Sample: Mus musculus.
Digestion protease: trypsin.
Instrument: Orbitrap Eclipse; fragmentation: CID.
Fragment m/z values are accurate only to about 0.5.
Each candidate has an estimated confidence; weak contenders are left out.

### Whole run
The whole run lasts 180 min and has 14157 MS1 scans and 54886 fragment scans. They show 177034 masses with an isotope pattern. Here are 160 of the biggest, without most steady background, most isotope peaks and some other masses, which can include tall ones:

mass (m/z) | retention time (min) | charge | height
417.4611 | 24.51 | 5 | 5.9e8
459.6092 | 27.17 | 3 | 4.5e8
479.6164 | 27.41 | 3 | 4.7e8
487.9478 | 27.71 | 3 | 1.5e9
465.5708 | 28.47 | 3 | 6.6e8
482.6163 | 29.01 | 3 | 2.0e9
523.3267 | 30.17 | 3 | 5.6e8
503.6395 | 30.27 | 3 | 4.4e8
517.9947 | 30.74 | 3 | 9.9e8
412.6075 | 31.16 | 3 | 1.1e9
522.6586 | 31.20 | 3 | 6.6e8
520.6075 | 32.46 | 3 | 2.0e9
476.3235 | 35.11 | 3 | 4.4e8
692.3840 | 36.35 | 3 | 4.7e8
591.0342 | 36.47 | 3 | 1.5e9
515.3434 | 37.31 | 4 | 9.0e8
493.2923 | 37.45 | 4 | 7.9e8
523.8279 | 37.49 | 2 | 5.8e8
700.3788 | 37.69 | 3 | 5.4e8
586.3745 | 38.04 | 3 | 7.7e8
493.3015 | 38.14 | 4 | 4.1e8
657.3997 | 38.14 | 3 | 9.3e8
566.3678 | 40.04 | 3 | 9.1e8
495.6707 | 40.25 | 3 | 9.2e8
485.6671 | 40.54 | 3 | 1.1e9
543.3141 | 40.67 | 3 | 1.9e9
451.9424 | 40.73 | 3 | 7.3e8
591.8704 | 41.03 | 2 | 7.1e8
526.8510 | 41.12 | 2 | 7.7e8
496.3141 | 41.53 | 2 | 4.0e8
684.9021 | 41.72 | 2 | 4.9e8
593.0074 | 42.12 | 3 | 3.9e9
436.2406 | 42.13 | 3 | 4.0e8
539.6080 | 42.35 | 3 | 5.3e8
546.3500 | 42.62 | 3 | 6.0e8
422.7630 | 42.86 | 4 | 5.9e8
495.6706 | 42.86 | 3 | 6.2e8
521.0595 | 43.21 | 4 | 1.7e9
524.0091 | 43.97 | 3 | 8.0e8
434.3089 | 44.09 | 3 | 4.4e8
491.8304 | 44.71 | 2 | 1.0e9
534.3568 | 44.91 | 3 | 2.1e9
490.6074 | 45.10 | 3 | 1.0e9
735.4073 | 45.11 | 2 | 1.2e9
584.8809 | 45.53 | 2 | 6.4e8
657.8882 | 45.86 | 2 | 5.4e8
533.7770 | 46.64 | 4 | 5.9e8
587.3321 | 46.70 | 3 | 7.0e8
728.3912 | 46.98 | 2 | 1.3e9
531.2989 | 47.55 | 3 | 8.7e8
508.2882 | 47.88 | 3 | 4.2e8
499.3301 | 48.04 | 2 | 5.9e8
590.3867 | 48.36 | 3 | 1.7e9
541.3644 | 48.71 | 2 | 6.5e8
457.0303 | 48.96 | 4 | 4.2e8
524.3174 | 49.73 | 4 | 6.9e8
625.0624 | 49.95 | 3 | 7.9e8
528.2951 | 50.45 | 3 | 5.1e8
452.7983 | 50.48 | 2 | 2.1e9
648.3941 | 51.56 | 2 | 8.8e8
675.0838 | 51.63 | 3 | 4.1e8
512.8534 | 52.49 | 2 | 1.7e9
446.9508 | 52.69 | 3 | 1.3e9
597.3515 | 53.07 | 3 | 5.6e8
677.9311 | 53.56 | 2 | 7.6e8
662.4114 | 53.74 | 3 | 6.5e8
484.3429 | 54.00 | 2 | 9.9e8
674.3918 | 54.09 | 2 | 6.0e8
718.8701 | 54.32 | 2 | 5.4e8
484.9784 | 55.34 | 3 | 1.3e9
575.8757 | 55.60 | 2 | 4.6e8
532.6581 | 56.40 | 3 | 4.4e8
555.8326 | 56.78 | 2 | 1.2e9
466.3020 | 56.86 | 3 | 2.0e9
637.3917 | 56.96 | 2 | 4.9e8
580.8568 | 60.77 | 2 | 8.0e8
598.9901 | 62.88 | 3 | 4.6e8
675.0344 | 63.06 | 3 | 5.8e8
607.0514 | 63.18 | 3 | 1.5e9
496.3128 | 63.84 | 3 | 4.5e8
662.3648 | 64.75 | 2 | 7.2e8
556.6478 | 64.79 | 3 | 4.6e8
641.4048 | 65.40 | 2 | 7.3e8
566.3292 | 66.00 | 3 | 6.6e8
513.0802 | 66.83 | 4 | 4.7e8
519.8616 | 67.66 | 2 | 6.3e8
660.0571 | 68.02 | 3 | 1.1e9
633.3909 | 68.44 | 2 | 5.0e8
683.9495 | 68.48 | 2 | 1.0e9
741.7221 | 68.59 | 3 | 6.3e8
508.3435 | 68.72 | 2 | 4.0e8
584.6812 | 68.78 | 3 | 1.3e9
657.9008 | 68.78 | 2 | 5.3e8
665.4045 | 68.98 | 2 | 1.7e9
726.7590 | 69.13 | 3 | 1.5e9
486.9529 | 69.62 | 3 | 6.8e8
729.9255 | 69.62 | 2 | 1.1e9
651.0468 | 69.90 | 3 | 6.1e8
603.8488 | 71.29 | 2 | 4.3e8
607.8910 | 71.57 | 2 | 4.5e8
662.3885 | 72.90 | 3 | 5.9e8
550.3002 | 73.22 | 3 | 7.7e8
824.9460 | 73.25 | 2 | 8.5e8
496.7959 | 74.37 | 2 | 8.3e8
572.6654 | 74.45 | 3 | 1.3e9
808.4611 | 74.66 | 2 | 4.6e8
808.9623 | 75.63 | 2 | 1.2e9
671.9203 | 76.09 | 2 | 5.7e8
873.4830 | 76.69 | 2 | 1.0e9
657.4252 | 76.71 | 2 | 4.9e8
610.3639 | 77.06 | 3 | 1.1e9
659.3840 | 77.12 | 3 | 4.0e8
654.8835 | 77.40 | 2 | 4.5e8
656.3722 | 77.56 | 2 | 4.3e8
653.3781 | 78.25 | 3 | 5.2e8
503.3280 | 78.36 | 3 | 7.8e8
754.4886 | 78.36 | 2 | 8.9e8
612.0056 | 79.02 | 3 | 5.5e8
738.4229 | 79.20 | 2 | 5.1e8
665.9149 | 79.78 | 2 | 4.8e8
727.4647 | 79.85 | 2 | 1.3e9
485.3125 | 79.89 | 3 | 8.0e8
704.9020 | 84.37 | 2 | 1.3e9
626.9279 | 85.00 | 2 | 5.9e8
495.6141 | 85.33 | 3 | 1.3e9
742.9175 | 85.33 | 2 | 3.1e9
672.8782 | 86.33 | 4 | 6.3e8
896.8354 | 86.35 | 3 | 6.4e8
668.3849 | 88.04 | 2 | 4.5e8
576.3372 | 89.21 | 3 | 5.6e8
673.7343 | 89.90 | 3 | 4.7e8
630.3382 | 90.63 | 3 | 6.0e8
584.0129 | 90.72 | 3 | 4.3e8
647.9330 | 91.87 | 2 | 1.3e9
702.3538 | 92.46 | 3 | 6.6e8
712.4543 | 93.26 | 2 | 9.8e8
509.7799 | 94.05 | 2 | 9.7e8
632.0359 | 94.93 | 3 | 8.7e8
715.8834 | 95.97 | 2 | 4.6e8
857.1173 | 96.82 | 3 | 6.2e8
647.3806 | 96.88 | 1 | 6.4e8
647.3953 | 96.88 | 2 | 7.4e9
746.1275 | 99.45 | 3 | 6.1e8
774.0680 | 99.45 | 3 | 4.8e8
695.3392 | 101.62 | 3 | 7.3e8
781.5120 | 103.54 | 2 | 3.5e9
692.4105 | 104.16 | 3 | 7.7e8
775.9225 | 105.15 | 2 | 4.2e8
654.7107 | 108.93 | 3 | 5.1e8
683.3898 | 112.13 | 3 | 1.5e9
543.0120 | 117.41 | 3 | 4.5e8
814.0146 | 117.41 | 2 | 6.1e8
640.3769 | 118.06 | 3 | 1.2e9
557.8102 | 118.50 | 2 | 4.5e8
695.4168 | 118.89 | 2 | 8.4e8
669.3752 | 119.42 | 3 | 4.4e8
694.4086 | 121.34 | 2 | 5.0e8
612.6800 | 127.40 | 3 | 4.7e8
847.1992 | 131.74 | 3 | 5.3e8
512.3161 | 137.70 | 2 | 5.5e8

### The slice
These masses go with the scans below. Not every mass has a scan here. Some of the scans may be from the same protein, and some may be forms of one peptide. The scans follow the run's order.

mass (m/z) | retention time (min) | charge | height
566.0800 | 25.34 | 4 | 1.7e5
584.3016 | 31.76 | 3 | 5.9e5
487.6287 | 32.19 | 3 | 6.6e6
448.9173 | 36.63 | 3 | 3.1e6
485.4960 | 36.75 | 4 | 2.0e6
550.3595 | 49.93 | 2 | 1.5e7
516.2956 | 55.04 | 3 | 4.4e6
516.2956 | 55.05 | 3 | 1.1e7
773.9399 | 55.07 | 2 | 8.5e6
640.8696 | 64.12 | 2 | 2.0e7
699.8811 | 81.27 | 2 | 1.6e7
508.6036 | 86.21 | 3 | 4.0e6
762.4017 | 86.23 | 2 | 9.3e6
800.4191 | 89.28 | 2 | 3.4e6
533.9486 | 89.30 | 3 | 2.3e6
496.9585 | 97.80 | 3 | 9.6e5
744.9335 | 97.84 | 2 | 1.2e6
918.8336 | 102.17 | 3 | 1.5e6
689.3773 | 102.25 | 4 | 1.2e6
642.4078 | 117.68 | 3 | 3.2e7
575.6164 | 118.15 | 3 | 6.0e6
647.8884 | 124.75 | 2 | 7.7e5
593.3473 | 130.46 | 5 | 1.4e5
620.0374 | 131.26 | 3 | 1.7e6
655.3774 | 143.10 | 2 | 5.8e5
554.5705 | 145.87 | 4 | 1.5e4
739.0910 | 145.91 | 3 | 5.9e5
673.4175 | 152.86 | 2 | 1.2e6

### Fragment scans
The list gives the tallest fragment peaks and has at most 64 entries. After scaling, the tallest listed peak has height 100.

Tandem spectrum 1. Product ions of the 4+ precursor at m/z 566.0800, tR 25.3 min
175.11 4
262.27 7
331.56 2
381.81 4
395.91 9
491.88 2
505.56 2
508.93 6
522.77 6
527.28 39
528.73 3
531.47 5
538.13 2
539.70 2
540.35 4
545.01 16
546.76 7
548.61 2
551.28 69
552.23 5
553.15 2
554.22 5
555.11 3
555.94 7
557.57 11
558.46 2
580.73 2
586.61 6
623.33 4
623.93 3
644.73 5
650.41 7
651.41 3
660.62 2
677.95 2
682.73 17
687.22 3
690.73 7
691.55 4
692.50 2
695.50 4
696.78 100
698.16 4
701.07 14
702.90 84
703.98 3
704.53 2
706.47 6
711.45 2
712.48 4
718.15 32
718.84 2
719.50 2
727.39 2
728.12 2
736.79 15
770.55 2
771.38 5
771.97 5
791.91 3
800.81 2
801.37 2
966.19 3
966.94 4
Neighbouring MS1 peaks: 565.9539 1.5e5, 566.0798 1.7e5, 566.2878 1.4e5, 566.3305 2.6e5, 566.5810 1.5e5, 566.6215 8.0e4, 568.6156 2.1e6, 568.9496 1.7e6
Interpretation: [+304.2071]-AEREPEASQK[+304.2071]PVRR
Posterior probability: 0.95
From: Protein 4.1 (Epb41, P48193)
Assigned peaks:
y1	175.11
b4++	395.91
y4	527.28
b13+++	696.78
y10++	736.79
b12++	966.19

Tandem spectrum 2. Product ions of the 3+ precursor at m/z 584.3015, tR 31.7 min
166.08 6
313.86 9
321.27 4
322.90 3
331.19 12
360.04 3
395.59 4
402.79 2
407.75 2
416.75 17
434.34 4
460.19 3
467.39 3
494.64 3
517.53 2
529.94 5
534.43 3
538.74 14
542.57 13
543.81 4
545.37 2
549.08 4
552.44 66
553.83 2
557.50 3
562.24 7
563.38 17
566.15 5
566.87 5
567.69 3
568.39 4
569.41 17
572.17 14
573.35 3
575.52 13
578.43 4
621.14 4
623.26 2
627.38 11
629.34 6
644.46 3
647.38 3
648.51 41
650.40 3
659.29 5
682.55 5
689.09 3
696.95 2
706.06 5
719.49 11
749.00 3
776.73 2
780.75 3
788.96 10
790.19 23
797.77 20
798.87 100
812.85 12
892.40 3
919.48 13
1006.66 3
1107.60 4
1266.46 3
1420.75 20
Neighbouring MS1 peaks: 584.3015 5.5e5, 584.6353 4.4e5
Interpretation: [+304.2071]-EVDAAESTPTDRR
Posterior probability: 0.99
From: Band 4.1-like protein 3 (Epb41l3, Q9WV92)
Assigned peaks:
y5++	322.90
y2	331.19
y7++	416.75
b1	434.34
b6++	460.19
b8-H2O++	545.37
y10++	552.44
y5-NH3	627.38
b3	648.51
y12++	659.29
b4	719.49
b12++	788.96
b5	790.19
b6	919.48
b7	1006.66
b8	1107.60
b11	1420.75

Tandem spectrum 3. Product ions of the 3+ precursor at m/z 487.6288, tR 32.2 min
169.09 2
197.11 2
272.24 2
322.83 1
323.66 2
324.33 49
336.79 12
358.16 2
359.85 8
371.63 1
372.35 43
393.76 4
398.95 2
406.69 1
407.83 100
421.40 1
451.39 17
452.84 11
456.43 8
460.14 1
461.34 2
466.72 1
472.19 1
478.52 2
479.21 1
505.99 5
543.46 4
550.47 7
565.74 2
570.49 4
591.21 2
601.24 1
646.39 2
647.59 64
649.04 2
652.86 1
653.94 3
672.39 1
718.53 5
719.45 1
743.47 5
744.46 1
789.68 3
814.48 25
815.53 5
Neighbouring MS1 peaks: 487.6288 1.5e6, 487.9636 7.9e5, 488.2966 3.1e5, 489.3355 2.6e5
Interpretation: [+304.2071]-THEAAPVK[+304.2071]
Posterior probability: 0.99
From: Hexokinase-2 (Hk2, O08528)
Assigned peaks:
y3++	324.33
b3++	336.79
y4++	359.85
b4++	372.35
b5-H2O++	398.95
b5++	407.83
y1	451.39
b6++	456.43
b7++	505.99
b2	543.46
y2	550.47
y3	647.59
y4	718.53
y4 13C	719.45
b4	743.47
b4 13C	744.46
y5	789.68
b5	814.48
b5 13C	815.53

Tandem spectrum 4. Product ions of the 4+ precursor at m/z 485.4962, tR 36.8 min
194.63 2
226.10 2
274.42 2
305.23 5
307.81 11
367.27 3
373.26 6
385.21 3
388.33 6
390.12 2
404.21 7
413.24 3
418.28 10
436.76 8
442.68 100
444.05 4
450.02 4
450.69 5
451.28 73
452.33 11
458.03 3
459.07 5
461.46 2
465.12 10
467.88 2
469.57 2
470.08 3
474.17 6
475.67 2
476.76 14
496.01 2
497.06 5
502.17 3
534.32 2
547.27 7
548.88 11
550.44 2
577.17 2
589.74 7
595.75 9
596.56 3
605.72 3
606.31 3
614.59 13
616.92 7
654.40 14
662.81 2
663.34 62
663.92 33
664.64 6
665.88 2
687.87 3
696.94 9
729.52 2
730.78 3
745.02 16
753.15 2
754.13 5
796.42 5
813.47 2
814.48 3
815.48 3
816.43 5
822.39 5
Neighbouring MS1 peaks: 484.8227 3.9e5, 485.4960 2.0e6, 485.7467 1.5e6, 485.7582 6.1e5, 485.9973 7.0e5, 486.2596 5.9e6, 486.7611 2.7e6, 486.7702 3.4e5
Interpretation: [+304.2071]-LEC[+57.0215]DHHGGDYK[+304.2071]
Posterior probability: 0.99
From: Beta-crystallin A1 (Cryba1, P02525)
Assigned peaks:
y2++	307.81
b1	418.28
b9+++	442.68
y1	451.28
y1 13C	452.33
y9+++	465.12
b2	547.27
b6++	548.88
y2	614.59
y8++	616.92
b9-H2O++	654.40
b9++	663.34
y9++	696.94
b10++	745.02
b4	822.39

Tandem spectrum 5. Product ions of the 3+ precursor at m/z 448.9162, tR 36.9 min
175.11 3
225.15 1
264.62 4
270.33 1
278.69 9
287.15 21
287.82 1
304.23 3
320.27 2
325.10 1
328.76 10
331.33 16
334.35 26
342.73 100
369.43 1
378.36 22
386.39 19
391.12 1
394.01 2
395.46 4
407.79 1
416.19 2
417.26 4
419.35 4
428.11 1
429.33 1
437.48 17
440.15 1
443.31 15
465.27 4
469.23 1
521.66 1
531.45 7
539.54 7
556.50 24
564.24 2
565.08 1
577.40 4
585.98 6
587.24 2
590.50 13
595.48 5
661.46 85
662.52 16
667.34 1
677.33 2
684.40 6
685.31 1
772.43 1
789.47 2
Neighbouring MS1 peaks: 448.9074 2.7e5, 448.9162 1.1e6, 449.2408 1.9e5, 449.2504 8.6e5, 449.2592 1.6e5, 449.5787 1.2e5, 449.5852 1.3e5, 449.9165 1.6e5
Interpretation: [+304.2071]-NHQPFLER
Posterior probability: 0.99
From: Probable ATP-dependent RNA helicase DDX5 (Ddx5, Q61656)
Assigned peaks:
y1	175.11
b2++	278.69
y2-NH3	287.15
y2	304.23
y5++	331.33
b3++	342.73
y6-H2O++	386.39
y6++	395.46
y3	417.26
b1	419.35
parent-H2O+++	443.31
b2	556.50
y4	564.24
y4 13C	565.08
b7++	585.98
y5	661.46
y5 13C	662.52
b3	684.40
b3 13C	685.31

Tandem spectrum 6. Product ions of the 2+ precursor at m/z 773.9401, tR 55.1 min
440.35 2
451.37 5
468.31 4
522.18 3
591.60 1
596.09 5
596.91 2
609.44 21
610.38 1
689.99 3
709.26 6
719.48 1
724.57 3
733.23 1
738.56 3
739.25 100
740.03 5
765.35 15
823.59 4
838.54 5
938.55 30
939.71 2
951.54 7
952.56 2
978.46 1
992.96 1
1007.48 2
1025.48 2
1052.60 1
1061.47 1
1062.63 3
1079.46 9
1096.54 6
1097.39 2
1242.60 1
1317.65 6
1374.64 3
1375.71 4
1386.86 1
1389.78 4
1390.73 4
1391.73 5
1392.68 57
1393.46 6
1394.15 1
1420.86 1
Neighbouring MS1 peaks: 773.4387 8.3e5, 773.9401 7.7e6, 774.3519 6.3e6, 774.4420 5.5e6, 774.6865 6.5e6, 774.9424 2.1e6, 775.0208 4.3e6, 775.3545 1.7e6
Interpretation: [+304.2071]-YSSPAAGSAK[+304.2071]
Posterior probability: 0.98
From: Retinoblastoma-like protein 1 (Rbl1, Q64701)
Assigned peaks:
a1	440.35
y1	451.37
b1	468.31
y3	609.44
y3 13C	610.38
y5-H2O	719.48
b4	739.25
b7	938.55
b7 13C	939.71
y9-NH3	1062.63
y9 or b9-NH3	1079.46
b9	1096.54
b9 13C	1097.39

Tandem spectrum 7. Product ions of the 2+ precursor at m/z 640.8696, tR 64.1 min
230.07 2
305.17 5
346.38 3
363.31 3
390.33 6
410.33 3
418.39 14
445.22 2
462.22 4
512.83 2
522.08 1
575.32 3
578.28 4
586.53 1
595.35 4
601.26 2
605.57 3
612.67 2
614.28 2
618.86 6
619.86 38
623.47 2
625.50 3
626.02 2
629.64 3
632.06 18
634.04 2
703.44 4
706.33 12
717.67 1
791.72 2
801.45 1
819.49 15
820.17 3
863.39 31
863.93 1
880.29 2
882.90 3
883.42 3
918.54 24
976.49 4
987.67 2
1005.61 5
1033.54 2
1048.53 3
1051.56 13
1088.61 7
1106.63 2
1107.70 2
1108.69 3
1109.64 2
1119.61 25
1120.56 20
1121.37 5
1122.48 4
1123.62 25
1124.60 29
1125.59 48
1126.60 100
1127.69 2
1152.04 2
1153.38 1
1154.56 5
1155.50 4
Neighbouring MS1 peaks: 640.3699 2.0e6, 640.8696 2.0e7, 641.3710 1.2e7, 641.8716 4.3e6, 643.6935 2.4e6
Interpretation: [+304.2071]-IC[+57.0215]QIVSTR
Posterior probability: 0.99
From: Hexokinase-2 (Hk2, O08528)
Assigned peaks:
y3	363.31
a1	390.33
b1	418.39
y4-NH3	445.22
y4	462.22
y5	575.32
b2	578.28
parent-H2O++	632.06
y6	703.44
b3	706.33
b4-H2O	801.45
b4	819.49
y7	863.39
b5	918.54
b6-H2O	987.67
b6	1005.61
b7-H2O	1088.61
b7	1106.63
b7 13C	1107.70

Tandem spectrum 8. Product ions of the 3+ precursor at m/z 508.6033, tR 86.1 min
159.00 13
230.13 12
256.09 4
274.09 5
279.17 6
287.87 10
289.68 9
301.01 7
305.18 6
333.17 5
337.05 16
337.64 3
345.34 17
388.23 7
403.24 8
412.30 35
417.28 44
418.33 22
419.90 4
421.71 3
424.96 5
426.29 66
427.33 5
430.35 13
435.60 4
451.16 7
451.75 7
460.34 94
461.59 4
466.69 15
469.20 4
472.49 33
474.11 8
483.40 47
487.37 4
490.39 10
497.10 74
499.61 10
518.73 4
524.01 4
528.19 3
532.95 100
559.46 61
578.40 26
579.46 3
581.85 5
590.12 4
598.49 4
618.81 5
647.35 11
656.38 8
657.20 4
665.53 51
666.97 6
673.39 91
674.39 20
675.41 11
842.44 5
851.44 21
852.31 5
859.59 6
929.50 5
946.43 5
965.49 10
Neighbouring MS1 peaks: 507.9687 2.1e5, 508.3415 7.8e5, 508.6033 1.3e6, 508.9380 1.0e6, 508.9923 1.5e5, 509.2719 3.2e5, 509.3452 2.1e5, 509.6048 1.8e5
Interpretation: [+304.2071]-IC[+57.0215]SWNVDGLR
Posterior probability: 0.99
From: DNA repair nuclease/redox regulator APEX1 (Apex1, P28352)
Assigned peaks:
imm W	159.00
b2++	289.68
y6++	337.05
y3	345.34
b4++	426.29
y7++	430.35
y4	460.34
b5++	483.40
b6++	532.95
y5	559.46
b2	578.40
b2 13C	579.46
b8++	618.81
b3-H2O	647.35
y6-NH3	656.38
y6-NH3 13C	657.20
b3	665.53
y6	673.39
y6 13C	674.39
y7-NH3	842.44
b4	851.44
b4 13C	852.31
y7	859.59
y8-NH3	929.50
y8	946.43
b5	965.49

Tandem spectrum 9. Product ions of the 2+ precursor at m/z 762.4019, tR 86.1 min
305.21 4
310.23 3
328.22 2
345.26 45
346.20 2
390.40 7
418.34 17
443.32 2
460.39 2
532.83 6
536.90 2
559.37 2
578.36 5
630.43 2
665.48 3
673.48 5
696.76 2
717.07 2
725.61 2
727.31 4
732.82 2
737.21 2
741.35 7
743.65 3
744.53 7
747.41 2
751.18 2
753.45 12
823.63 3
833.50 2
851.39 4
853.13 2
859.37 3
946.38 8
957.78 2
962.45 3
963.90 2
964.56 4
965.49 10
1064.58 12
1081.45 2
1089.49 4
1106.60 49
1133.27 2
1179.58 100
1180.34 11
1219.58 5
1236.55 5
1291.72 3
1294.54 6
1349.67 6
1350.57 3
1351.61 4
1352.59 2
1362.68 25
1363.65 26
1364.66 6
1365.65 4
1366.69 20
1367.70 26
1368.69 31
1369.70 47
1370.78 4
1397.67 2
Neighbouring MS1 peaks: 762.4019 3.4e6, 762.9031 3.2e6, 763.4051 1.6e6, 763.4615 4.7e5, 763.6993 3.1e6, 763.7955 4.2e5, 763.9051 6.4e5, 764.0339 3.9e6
The same neutral mass as scan 8, at another charge and at about the same time. The peaks in common include that scan's b3, b4, b5, y3, y4, y5, y6 and y7.
Interpretation: [+304.2071]-IC[+57.0215]SWNVDGLR
Posterior probability: 0.99
From: DNA repair nuclease/redox regulator APEX1 (Apex1, P28352)
Assigned peaks:
y3	345.26
a1	390.40
b1	418.34
y4-NH3	443.32
y4	460.39
y5	559.37
b2	578.36
b3	665.48
y6	673.48
parent-H2O++	753.45
b4-H2O	833.50
b4	851.39
y7	859.37
b5	965.49
b6	1064.58
y9-NH3	1089.49
y9	1106.60
b7	1179.58
b8-NH3	1219.58
b8	1236.55
b9	1349.67
b9 13C	1350.57

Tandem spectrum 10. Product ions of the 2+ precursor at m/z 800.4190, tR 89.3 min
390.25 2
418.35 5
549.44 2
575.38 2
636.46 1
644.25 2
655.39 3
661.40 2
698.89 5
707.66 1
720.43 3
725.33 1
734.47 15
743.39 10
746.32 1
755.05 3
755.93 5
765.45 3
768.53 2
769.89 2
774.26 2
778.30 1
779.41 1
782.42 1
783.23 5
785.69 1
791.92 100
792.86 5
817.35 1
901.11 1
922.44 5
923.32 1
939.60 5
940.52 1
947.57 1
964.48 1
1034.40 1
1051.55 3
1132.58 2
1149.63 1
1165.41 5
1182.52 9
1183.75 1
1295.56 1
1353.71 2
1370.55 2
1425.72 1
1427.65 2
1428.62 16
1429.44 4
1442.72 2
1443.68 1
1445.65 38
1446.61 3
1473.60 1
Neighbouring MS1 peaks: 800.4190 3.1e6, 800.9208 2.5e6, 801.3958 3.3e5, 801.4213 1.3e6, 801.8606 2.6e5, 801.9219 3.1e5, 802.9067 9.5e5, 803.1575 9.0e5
Interpretation: [+304.2071]-LMSFRPIC[+57.0215]SAN
Posterior probability: 0.99
From: Beta-crystallin A1 (Cryba1, P02525)
Assigned peaks:
b1	418.35
b2	549.44
b8++	655.39
b9++	698.89
b10++	734.47
b4-H2O	765.45
b5-NH3	922.44
b5-NH3 13C	923.32
b5	939.60
b5 13C	940.52
y9	1051.55
b7-NH3	1132.58
y10	1182.52

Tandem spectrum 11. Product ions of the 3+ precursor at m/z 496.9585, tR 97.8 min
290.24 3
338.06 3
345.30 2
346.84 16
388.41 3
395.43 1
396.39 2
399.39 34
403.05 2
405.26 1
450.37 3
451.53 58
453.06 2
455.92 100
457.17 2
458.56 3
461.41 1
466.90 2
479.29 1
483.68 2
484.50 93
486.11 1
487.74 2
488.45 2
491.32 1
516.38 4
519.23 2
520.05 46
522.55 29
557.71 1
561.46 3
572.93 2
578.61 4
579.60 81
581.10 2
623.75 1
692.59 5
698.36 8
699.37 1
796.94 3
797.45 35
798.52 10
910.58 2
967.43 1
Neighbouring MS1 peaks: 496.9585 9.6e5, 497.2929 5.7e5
Interpretation: [+304.2071]-MMMVLGAK[+304.2071]
Posterior probability: 0.99
From: Chromodomain-helicase-DNA-binding protein 4 (Chd4, Q6PDQ2)
Assigned peaks:
y3++	290.24
y4++	346.84
b4++	399.39
y1	451.53
b5++	455.92
b6++	484.50
b7++	520.05
y2	522.55
y3-H2O	561.46
y3	579.60
y4	692.59
b3	698.36
b3 13C	699.37
b4	797.45
b4 13C	798.52
b5	910.58

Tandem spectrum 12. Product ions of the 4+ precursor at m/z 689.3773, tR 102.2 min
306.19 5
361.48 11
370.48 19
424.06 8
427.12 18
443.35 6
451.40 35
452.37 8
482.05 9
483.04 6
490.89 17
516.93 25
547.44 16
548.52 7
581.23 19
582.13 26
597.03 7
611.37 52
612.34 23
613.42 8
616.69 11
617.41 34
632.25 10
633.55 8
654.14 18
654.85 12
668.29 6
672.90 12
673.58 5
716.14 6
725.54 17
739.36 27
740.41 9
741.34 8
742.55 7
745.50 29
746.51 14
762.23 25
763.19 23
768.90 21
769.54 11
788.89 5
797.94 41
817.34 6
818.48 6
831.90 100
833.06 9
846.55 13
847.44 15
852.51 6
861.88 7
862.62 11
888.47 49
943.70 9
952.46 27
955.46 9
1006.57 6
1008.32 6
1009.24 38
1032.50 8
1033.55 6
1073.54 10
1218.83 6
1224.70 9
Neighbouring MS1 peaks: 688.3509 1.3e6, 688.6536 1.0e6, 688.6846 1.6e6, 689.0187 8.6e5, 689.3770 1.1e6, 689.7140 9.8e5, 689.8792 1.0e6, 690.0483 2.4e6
Interpretation: [+304.2071]-VEVITGEEAESNVLQIQC[+57.0215]K[+304.2071]
Posterior probability: 0.99
From: Ran-binding protein 3 (Ranbp3, Q9CT10)
Assigned peaks:
y2++	306.19
y3++	370.48
y1	451.40
y1 13C	452.37
y5++	490.89
y6++	547.44
y7++	597.03
y2	611.37
y2 13C	612.34
b3	632.25
y8++	654.14
y3	739.36
y3 13C	740.41
b4	745.50
b4 13C	746.51
y10++	762.23
a5	818.48
b13++	831.90
b5	846.55
y4	852.51
y12++	861.88
b15++	952.46
y14++	955.46
b7	1032.50
b7 13C	1033.55

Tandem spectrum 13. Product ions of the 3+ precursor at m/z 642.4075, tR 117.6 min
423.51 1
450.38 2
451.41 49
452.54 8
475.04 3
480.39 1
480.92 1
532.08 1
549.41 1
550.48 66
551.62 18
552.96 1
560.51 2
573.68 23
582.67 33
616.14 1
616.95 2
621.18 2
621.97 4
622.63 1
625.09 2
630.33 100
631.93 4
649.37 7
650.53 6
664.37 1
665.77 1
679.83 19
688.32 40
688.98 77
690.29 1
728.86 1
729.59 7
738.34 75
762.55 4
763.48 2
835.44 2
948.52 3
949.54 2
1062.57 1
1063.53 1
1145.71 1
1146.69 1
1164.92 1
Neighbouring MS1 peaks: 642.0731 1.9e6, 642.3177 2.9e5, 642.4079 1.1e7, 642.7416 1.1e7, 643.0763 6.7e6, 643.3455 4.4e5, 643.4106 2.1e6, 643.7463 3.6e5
Interpretation: [+304.2071]-VFIGNLNTLVVK[+304.2071]
Posterior probability: 0.99
From: Heterogeneous nuclear ribonucleoproteins C1/C2 (Hnrnpc, Q9Z204)
Assigned peaks:
y1	451.41
y1 13C	452.54
b6++	475.04
y2	550.48
y2 13C	551.62
b8-H2O++	573.68
b8++	582.67
y3	649.37
b10++ or y10++	688.32
b11++	738.34
y4	762.55
y4 13C	763.48
b5	835.44
b6	948.52
b6 13C	949.54

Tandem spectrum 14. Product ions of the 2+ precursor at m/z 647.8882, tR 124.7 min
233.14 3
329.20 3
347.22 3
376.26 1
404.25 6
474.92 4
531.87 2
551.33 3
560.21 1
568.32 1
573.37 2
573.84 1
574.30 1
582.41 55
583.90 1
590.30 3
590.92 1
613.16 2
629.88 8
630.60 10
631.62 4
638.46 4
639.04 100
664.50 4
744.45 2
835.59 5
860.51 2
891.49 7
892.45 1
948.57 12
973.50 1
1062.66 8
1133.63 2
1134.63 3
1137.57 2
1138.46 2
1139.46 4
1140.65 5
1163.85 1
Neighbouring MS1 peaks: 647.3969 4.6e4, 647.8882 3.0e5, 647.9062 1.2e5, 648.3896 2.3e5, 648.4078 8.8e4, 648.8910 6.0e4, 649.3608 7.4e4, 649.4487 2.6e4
Interpretation: [+304.2071]-VFIGNLNTL
Posterior probability: 0.99
From: Heterogeneous nuclear ribonucleoproteins C1/C2 (Hnrnpc, Q9Z204)
Assigned peaks:
y2	233.14
y3-H2O	329.20
y3	347.22
a1	376.26
b1	404.25
b2	551.33
parent-H2O++	639.04
b3	664.50
y7	744.45
b5	835.59
y8	891.49
y8 13C	892.45
b6	948.57
b7	1062.66

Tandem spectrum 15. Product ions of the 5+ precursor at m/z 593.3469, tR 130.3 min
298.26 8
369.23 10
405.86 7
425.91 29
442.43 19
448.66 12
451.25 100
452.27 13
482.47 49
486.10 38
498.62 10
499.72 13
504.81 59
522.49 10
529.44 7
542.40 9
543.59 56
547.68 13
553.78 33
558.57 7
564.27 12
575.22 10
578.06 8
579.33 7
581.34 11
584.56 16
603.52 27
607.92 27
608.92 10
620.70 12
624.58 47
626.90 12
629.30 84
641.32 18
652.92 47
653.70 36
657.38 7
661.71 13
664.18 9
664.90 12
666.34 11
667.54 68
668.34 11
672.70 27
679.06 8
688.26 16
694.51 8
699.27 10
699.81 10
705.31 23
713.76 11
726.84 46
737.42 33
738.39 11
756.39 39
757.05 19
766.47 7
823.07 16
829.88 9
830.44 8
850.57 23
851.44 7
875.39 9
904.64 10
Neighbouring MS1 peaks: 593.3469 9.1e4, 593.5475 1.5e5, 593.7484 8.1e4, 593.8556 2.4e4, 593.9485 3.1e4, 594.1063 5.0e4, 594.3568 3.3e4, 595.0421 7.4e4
Interpretation: [+304.2071]-TFLALINQVFPAEEDSK[+304.2071]K[+304.2071]
Posterior probability: 0.99
From: Unconventional myosin-VI (Myo6, Q64331)
Assigned peaks:
y2++	442.43
y1	451.25
y1 13C	452.27
y3++	486.10
y4++	543.59
y9+++	553.78
b9++	652.92
b3	666.34
y12+++	667.54
y13+++	705.31
b10++	726.84
b4	737.42
b4 13C	738.39
y8++	756.39
y9++	829.88
b5	850.57
b5 13C	851.44

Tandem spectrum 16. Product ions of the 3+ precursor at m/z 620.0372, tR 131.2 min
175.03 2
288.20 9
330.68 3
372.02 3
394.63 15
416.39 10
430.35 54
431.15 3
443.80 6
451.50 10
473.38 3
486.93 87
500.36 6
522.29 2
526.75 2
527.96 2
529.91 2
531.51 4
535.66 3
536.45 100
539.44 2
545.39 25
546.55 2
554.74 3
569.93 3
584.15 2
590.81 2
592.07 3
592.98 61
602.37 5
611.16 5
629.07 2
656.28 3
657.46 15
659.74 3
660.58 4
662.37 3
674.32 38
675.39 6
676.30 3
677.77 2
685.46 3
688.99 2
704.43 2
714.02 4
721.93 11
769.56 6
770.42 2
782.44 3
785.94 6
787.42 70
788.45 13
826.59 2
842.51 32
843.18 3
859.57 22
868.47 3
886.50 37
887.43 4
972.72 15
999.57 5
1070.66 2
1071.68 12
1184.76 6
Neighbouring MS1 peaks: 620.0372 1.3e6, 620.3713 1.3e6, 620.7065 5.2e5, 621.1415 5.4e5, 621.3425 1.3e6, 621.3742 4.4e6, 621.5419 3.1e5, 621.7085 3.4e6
Interpretation: [+304.2071]-LLEQALVIEEQLR
Posterior probability: 0.99
From: Chromodomain-helicase-DNA-binding protein 4 (Chd4, Q6PDQ2) (or a close relative)
Assigned peaks:
y1	175.03
y2	288.20
y6++ or b4++	394.63
y3	416.39
b5++	430.35
y7++	443.80
b6++	486.93
y8++	500.36
b2	531.51
b7++	536.45
y4	545.39
y4 13C	546.55
y10-H2O++	590.81
b8++	592.98
b9++	657.46
y5	674.32
y5 13C	675.39
b10++	721.93
b11++	785.94
y6	787.42
b12++	842.51
b5	859.57
y7-H2O	868.47
y7	886.50
y7 13C	887.43
b6	972.72
y8	999.57
y9	1070.66
b7	1071.68
b8	1184.76

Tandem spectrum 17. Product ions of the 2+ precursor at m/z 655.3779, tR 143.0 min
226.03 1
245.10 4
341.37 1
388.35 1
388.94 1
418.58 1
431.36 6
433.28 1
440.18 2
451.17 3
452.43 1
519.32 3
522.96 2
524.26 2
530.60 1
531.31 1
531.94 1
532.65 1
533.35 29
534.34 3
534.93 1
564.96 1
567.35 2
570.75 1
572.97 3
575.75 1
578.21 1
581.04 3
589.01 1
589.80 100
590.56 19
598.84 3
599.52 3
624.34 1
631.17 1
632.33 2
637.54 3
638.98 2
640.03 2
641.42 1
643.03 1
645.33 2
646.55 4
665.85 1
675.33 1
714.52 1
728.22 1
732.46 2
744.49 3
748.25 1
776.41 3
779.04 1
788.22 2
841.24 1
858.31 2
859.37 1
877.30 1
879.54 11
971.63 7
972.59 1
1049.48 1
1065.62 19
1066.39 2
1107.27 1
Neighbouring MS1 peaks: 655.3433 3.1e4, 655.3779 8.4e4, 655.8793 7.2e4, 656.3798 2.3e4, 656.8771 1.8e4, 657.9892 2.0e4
Interpretation: [+304.2071]-QTPTFWIL
Posterior probability: 0.99
From: NEDD8-activating enzyme E1 regulatory subunit (Nae1, Q8VBW6)
Assigned peaks:
y2	245.10
y3	431.36
b2	534.34
parent-H2O++	646.55
b4	732.46
y6	776.41
b5	879.54
b6	1065.62

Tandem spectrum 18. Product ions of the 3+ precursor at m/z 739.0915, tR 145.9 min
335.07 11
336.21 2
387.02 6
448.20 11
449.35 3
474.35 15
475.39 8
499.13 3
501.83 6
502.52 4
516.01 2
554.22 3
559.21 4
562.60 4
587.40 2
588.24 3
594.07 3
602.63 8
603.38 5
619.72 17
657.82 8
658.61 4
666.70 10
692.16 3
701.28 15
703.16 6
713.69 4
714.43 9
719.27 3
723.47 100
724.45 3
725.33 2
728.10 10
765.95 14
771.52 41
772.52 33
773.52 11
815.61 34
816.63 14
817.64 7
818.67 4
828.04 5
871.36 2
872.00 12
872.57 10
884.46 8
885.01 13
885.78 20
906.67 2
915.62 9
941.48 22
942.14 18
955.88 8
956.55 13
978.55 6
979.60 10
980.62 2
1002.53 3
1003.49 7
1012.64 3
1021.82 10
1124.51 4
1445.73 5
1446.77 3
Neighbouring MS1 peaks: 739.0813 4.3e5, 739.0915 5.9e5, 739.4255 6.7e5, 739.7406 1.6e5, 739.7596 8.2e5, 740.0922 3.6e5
Interpretation: [+304.2071]-LADVLWNSQIPLLIC[+57.0215]R
Posterior probability: 0.90
From: NEDD8-activating enzyme E1 regulatory subunit (Nae1, Q8VBW6)
Assigned peaks:
y2	335.07
y3	448.20
y3 13C	449.35
b8++	602.63
b9++	666.70
y6	771.52
b12++	828.04
b13++	885.01
b14++	941.48
b6	1002.53
y8	1012.64

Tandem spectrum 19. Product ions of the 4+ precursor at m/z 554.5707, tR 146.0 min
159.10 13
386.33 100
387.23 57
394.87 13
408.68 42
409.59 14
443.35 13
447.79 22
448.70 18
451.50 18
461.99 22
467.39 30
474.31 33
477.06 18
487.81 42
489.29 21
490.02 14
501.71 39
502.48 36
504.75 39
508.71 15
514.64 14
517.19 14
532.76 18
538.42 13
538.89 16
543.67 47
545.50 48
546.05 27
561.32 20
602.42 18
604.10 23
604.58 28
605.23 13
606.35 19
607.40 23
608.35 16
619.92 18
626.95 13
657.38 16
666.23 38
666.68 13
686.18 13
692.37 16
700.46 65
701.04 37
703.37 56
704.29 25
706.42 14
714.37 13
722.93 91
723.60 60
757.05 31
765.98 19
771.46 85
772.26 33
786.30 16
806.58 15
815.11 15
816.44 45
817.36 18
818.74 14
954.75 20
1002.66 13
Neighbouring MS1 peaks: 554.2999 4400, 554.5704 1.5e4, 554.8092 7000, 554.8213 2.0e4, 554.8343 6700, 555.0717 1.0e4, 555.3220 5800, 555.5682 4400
Same neutral mass as scan 18, at another charge and at about the same time. Recurring here: that scan's b6, b8++ and b9++.
Interpretation: [+304.2071]-LADVLWNSQIPLLIC[+57.0215]R
Posterior probability: 0.99
From: NEDD8-activating enzyme E1 regulatory subunit (Nae1, Q8VBW6)
Assigned peaks:
imm W	159.10
y6++	386.33
b2	489.29
y4	561.32
b8++	602.42
y10++	607.40
y5-NH3 or b9-H2O++	657.38
b9++	666.23
y11++	700.46
b4	703.37
b4 13C	704.29
b10++	722.93
y12++	757.05
y6 or b11++	771.46
y13++	806.58
b5	816.44
b5 13C	817.36
b6	1002.66

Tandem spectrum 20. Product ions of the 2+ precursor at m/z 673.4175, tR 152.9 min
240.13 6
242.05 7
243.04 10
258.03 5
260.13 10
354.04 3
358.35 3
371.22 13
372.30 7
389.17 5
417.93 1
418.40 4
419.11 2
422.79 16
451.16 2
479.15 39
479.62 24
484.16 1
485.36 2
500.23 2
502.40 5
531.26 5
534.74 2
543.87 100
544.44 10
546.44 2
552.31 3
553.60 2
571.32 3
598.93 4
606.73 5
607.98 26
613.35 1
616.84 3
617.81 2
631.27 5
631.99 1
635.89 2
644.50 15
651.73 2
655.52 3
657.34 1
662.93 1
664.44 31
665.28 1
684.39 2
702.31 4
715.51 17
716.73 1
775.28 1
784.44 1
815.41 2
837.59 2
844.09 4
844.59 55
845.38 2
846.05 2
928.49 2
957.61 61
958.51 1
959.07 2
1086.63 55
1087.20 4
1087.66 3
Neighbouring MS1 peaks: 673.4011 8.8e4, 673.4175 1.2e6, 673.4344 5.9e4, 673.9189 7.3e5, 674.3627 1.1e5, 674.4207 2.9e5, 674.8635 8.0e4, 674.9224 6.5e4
Interpretation: not identified

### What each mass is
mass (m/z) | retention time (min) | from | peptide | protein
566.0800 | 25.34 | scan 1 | [+304.2071]-AEREPEASQK[+304.2071]PVRR | Epb41
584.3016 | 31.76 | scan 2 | [+304.2071]-EVDAAESTPTDRR | Epb41l3
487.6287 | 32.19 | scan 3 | [+304.2071]-THEAAPVK[+304.2071] | Hk2
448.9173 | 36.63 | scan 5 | [+304.2071]-NHQPFLER | Ddx5
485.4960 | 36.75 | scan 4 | [+304.2071]-LEC[+57.0215]DHHGGDYK[+304.2071] | Cryba1
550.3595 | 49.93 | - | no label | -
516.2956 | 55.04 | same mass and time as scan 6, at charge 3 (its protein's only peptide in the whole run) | [+304.2071]-YSSPAAGSAK[+304.2071] | Rbl1 (rests on one peptide)
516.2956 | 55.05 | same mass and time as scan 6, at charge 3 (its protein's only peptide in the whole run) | [+304.2071]-YSSPAAGSAK[+304.2071] | Rbl1 (rests on one peptide)
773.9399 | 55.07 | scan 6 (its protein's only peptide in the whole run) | [+304.2071]-YSSPAAGSAK[+304.2071] | Rbl1 (rests on one peptide)
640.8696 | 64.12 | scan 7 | [+304.2071]-IC[+57.0215]QIVSTR | Hk2
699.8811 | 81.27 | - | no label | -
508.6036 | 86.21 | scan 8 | [+304.2071]-IC[+57.0215]SWNVDGLR | Apex1
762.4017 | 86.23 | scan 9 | [+304.2071]-IC[+57.0215]SWNVDGLR | Apex1
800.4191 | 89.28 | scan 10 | [+304.2071]-LMSFRPIC[+57.0215]SAN | Cryba1
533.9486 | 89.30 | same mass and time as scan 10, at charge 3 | [+304.2071]-LMSFRPIC[+57.0215]SAN | Cryba1
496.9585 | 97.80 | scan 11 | [+304.2071]-MMMVLGAK[+304.2071] | Chd4
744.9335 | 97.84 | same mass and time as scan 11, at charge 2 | [+304.2071]-MMMVLGAK[+304.2071] | Chd4
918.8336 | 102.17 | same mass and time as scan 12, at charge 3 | [+304.2071]-VEVITGEEAESNVLQIQC[+57.0215]K[+304.2071] | Ranbp3
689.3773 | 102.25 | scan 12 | [+304.2071]-VEVITGEEAESNVLQIQC[+57.0215]K[+304.2071] | Ranbp3
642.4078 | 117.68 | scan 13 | [+304.2071]-VFIGNLNTLVVK[+304.2071] | Hnrnpc
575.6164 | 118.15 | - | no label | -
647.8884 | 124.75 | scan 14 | [+304.2071]-VFIGNLNTL | Hnrnpc
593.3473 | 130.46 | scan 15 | [+304.2071]-TFLALINQVFPAEEDSK[+304.2071]K[+304.2071] | Myo6
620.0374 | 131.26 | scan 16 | [+304.2071]-LLEQALVIEEQLR | Chd4 (or a close relative)
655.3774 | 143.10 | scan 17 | [+304.2071]-QTPTFWIL | Nae1
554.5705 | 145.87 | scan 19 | [+304.2071]-LADVLWNSQIPLLIC[+57.0215]R | Nae1
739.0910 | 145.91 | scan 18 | [+304.2071]-LADVLWNSQIPLLIC[+57.0215]R | Nae1
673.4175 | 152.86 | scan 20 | no label | -

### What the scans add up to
- Scans 3 and 7: 2 peptides of Hexokinase-2 (Hk2, O08528). These scans cover residues 374-381 and 503-510 of its 917 residues.
- Scans 4 and 10: 2 peptides of Beta-crystallin A1 (Cryba1, P02525). These scans cover residues 93-103 and 166-176 of its 198 residues.
- Scans 11 and 16: 2 peptides of Chromodomain-helicase-DNA-binding protein 4 (Chd4, Q6PDQ2). These scans cover residues 194-201 and 1791-1803 of its 1915 residues. 1 of the peptides could also come from a close relative.
- Scans 13 and 14: 2 peptides of Heterogeneous nuclear ribonucleoproteins C1/C2 (Hnrnpc, Q9Z204). These scans cover residues 18-29 of its 313 residues.
- Scans 17, 18 and 19: 2 peptides of NEDD8-activating enzyme E1 regulatory subunit (Nae1, Q8VBW6). These scans cover residues 139-154 and 300-307 of its 534 residues.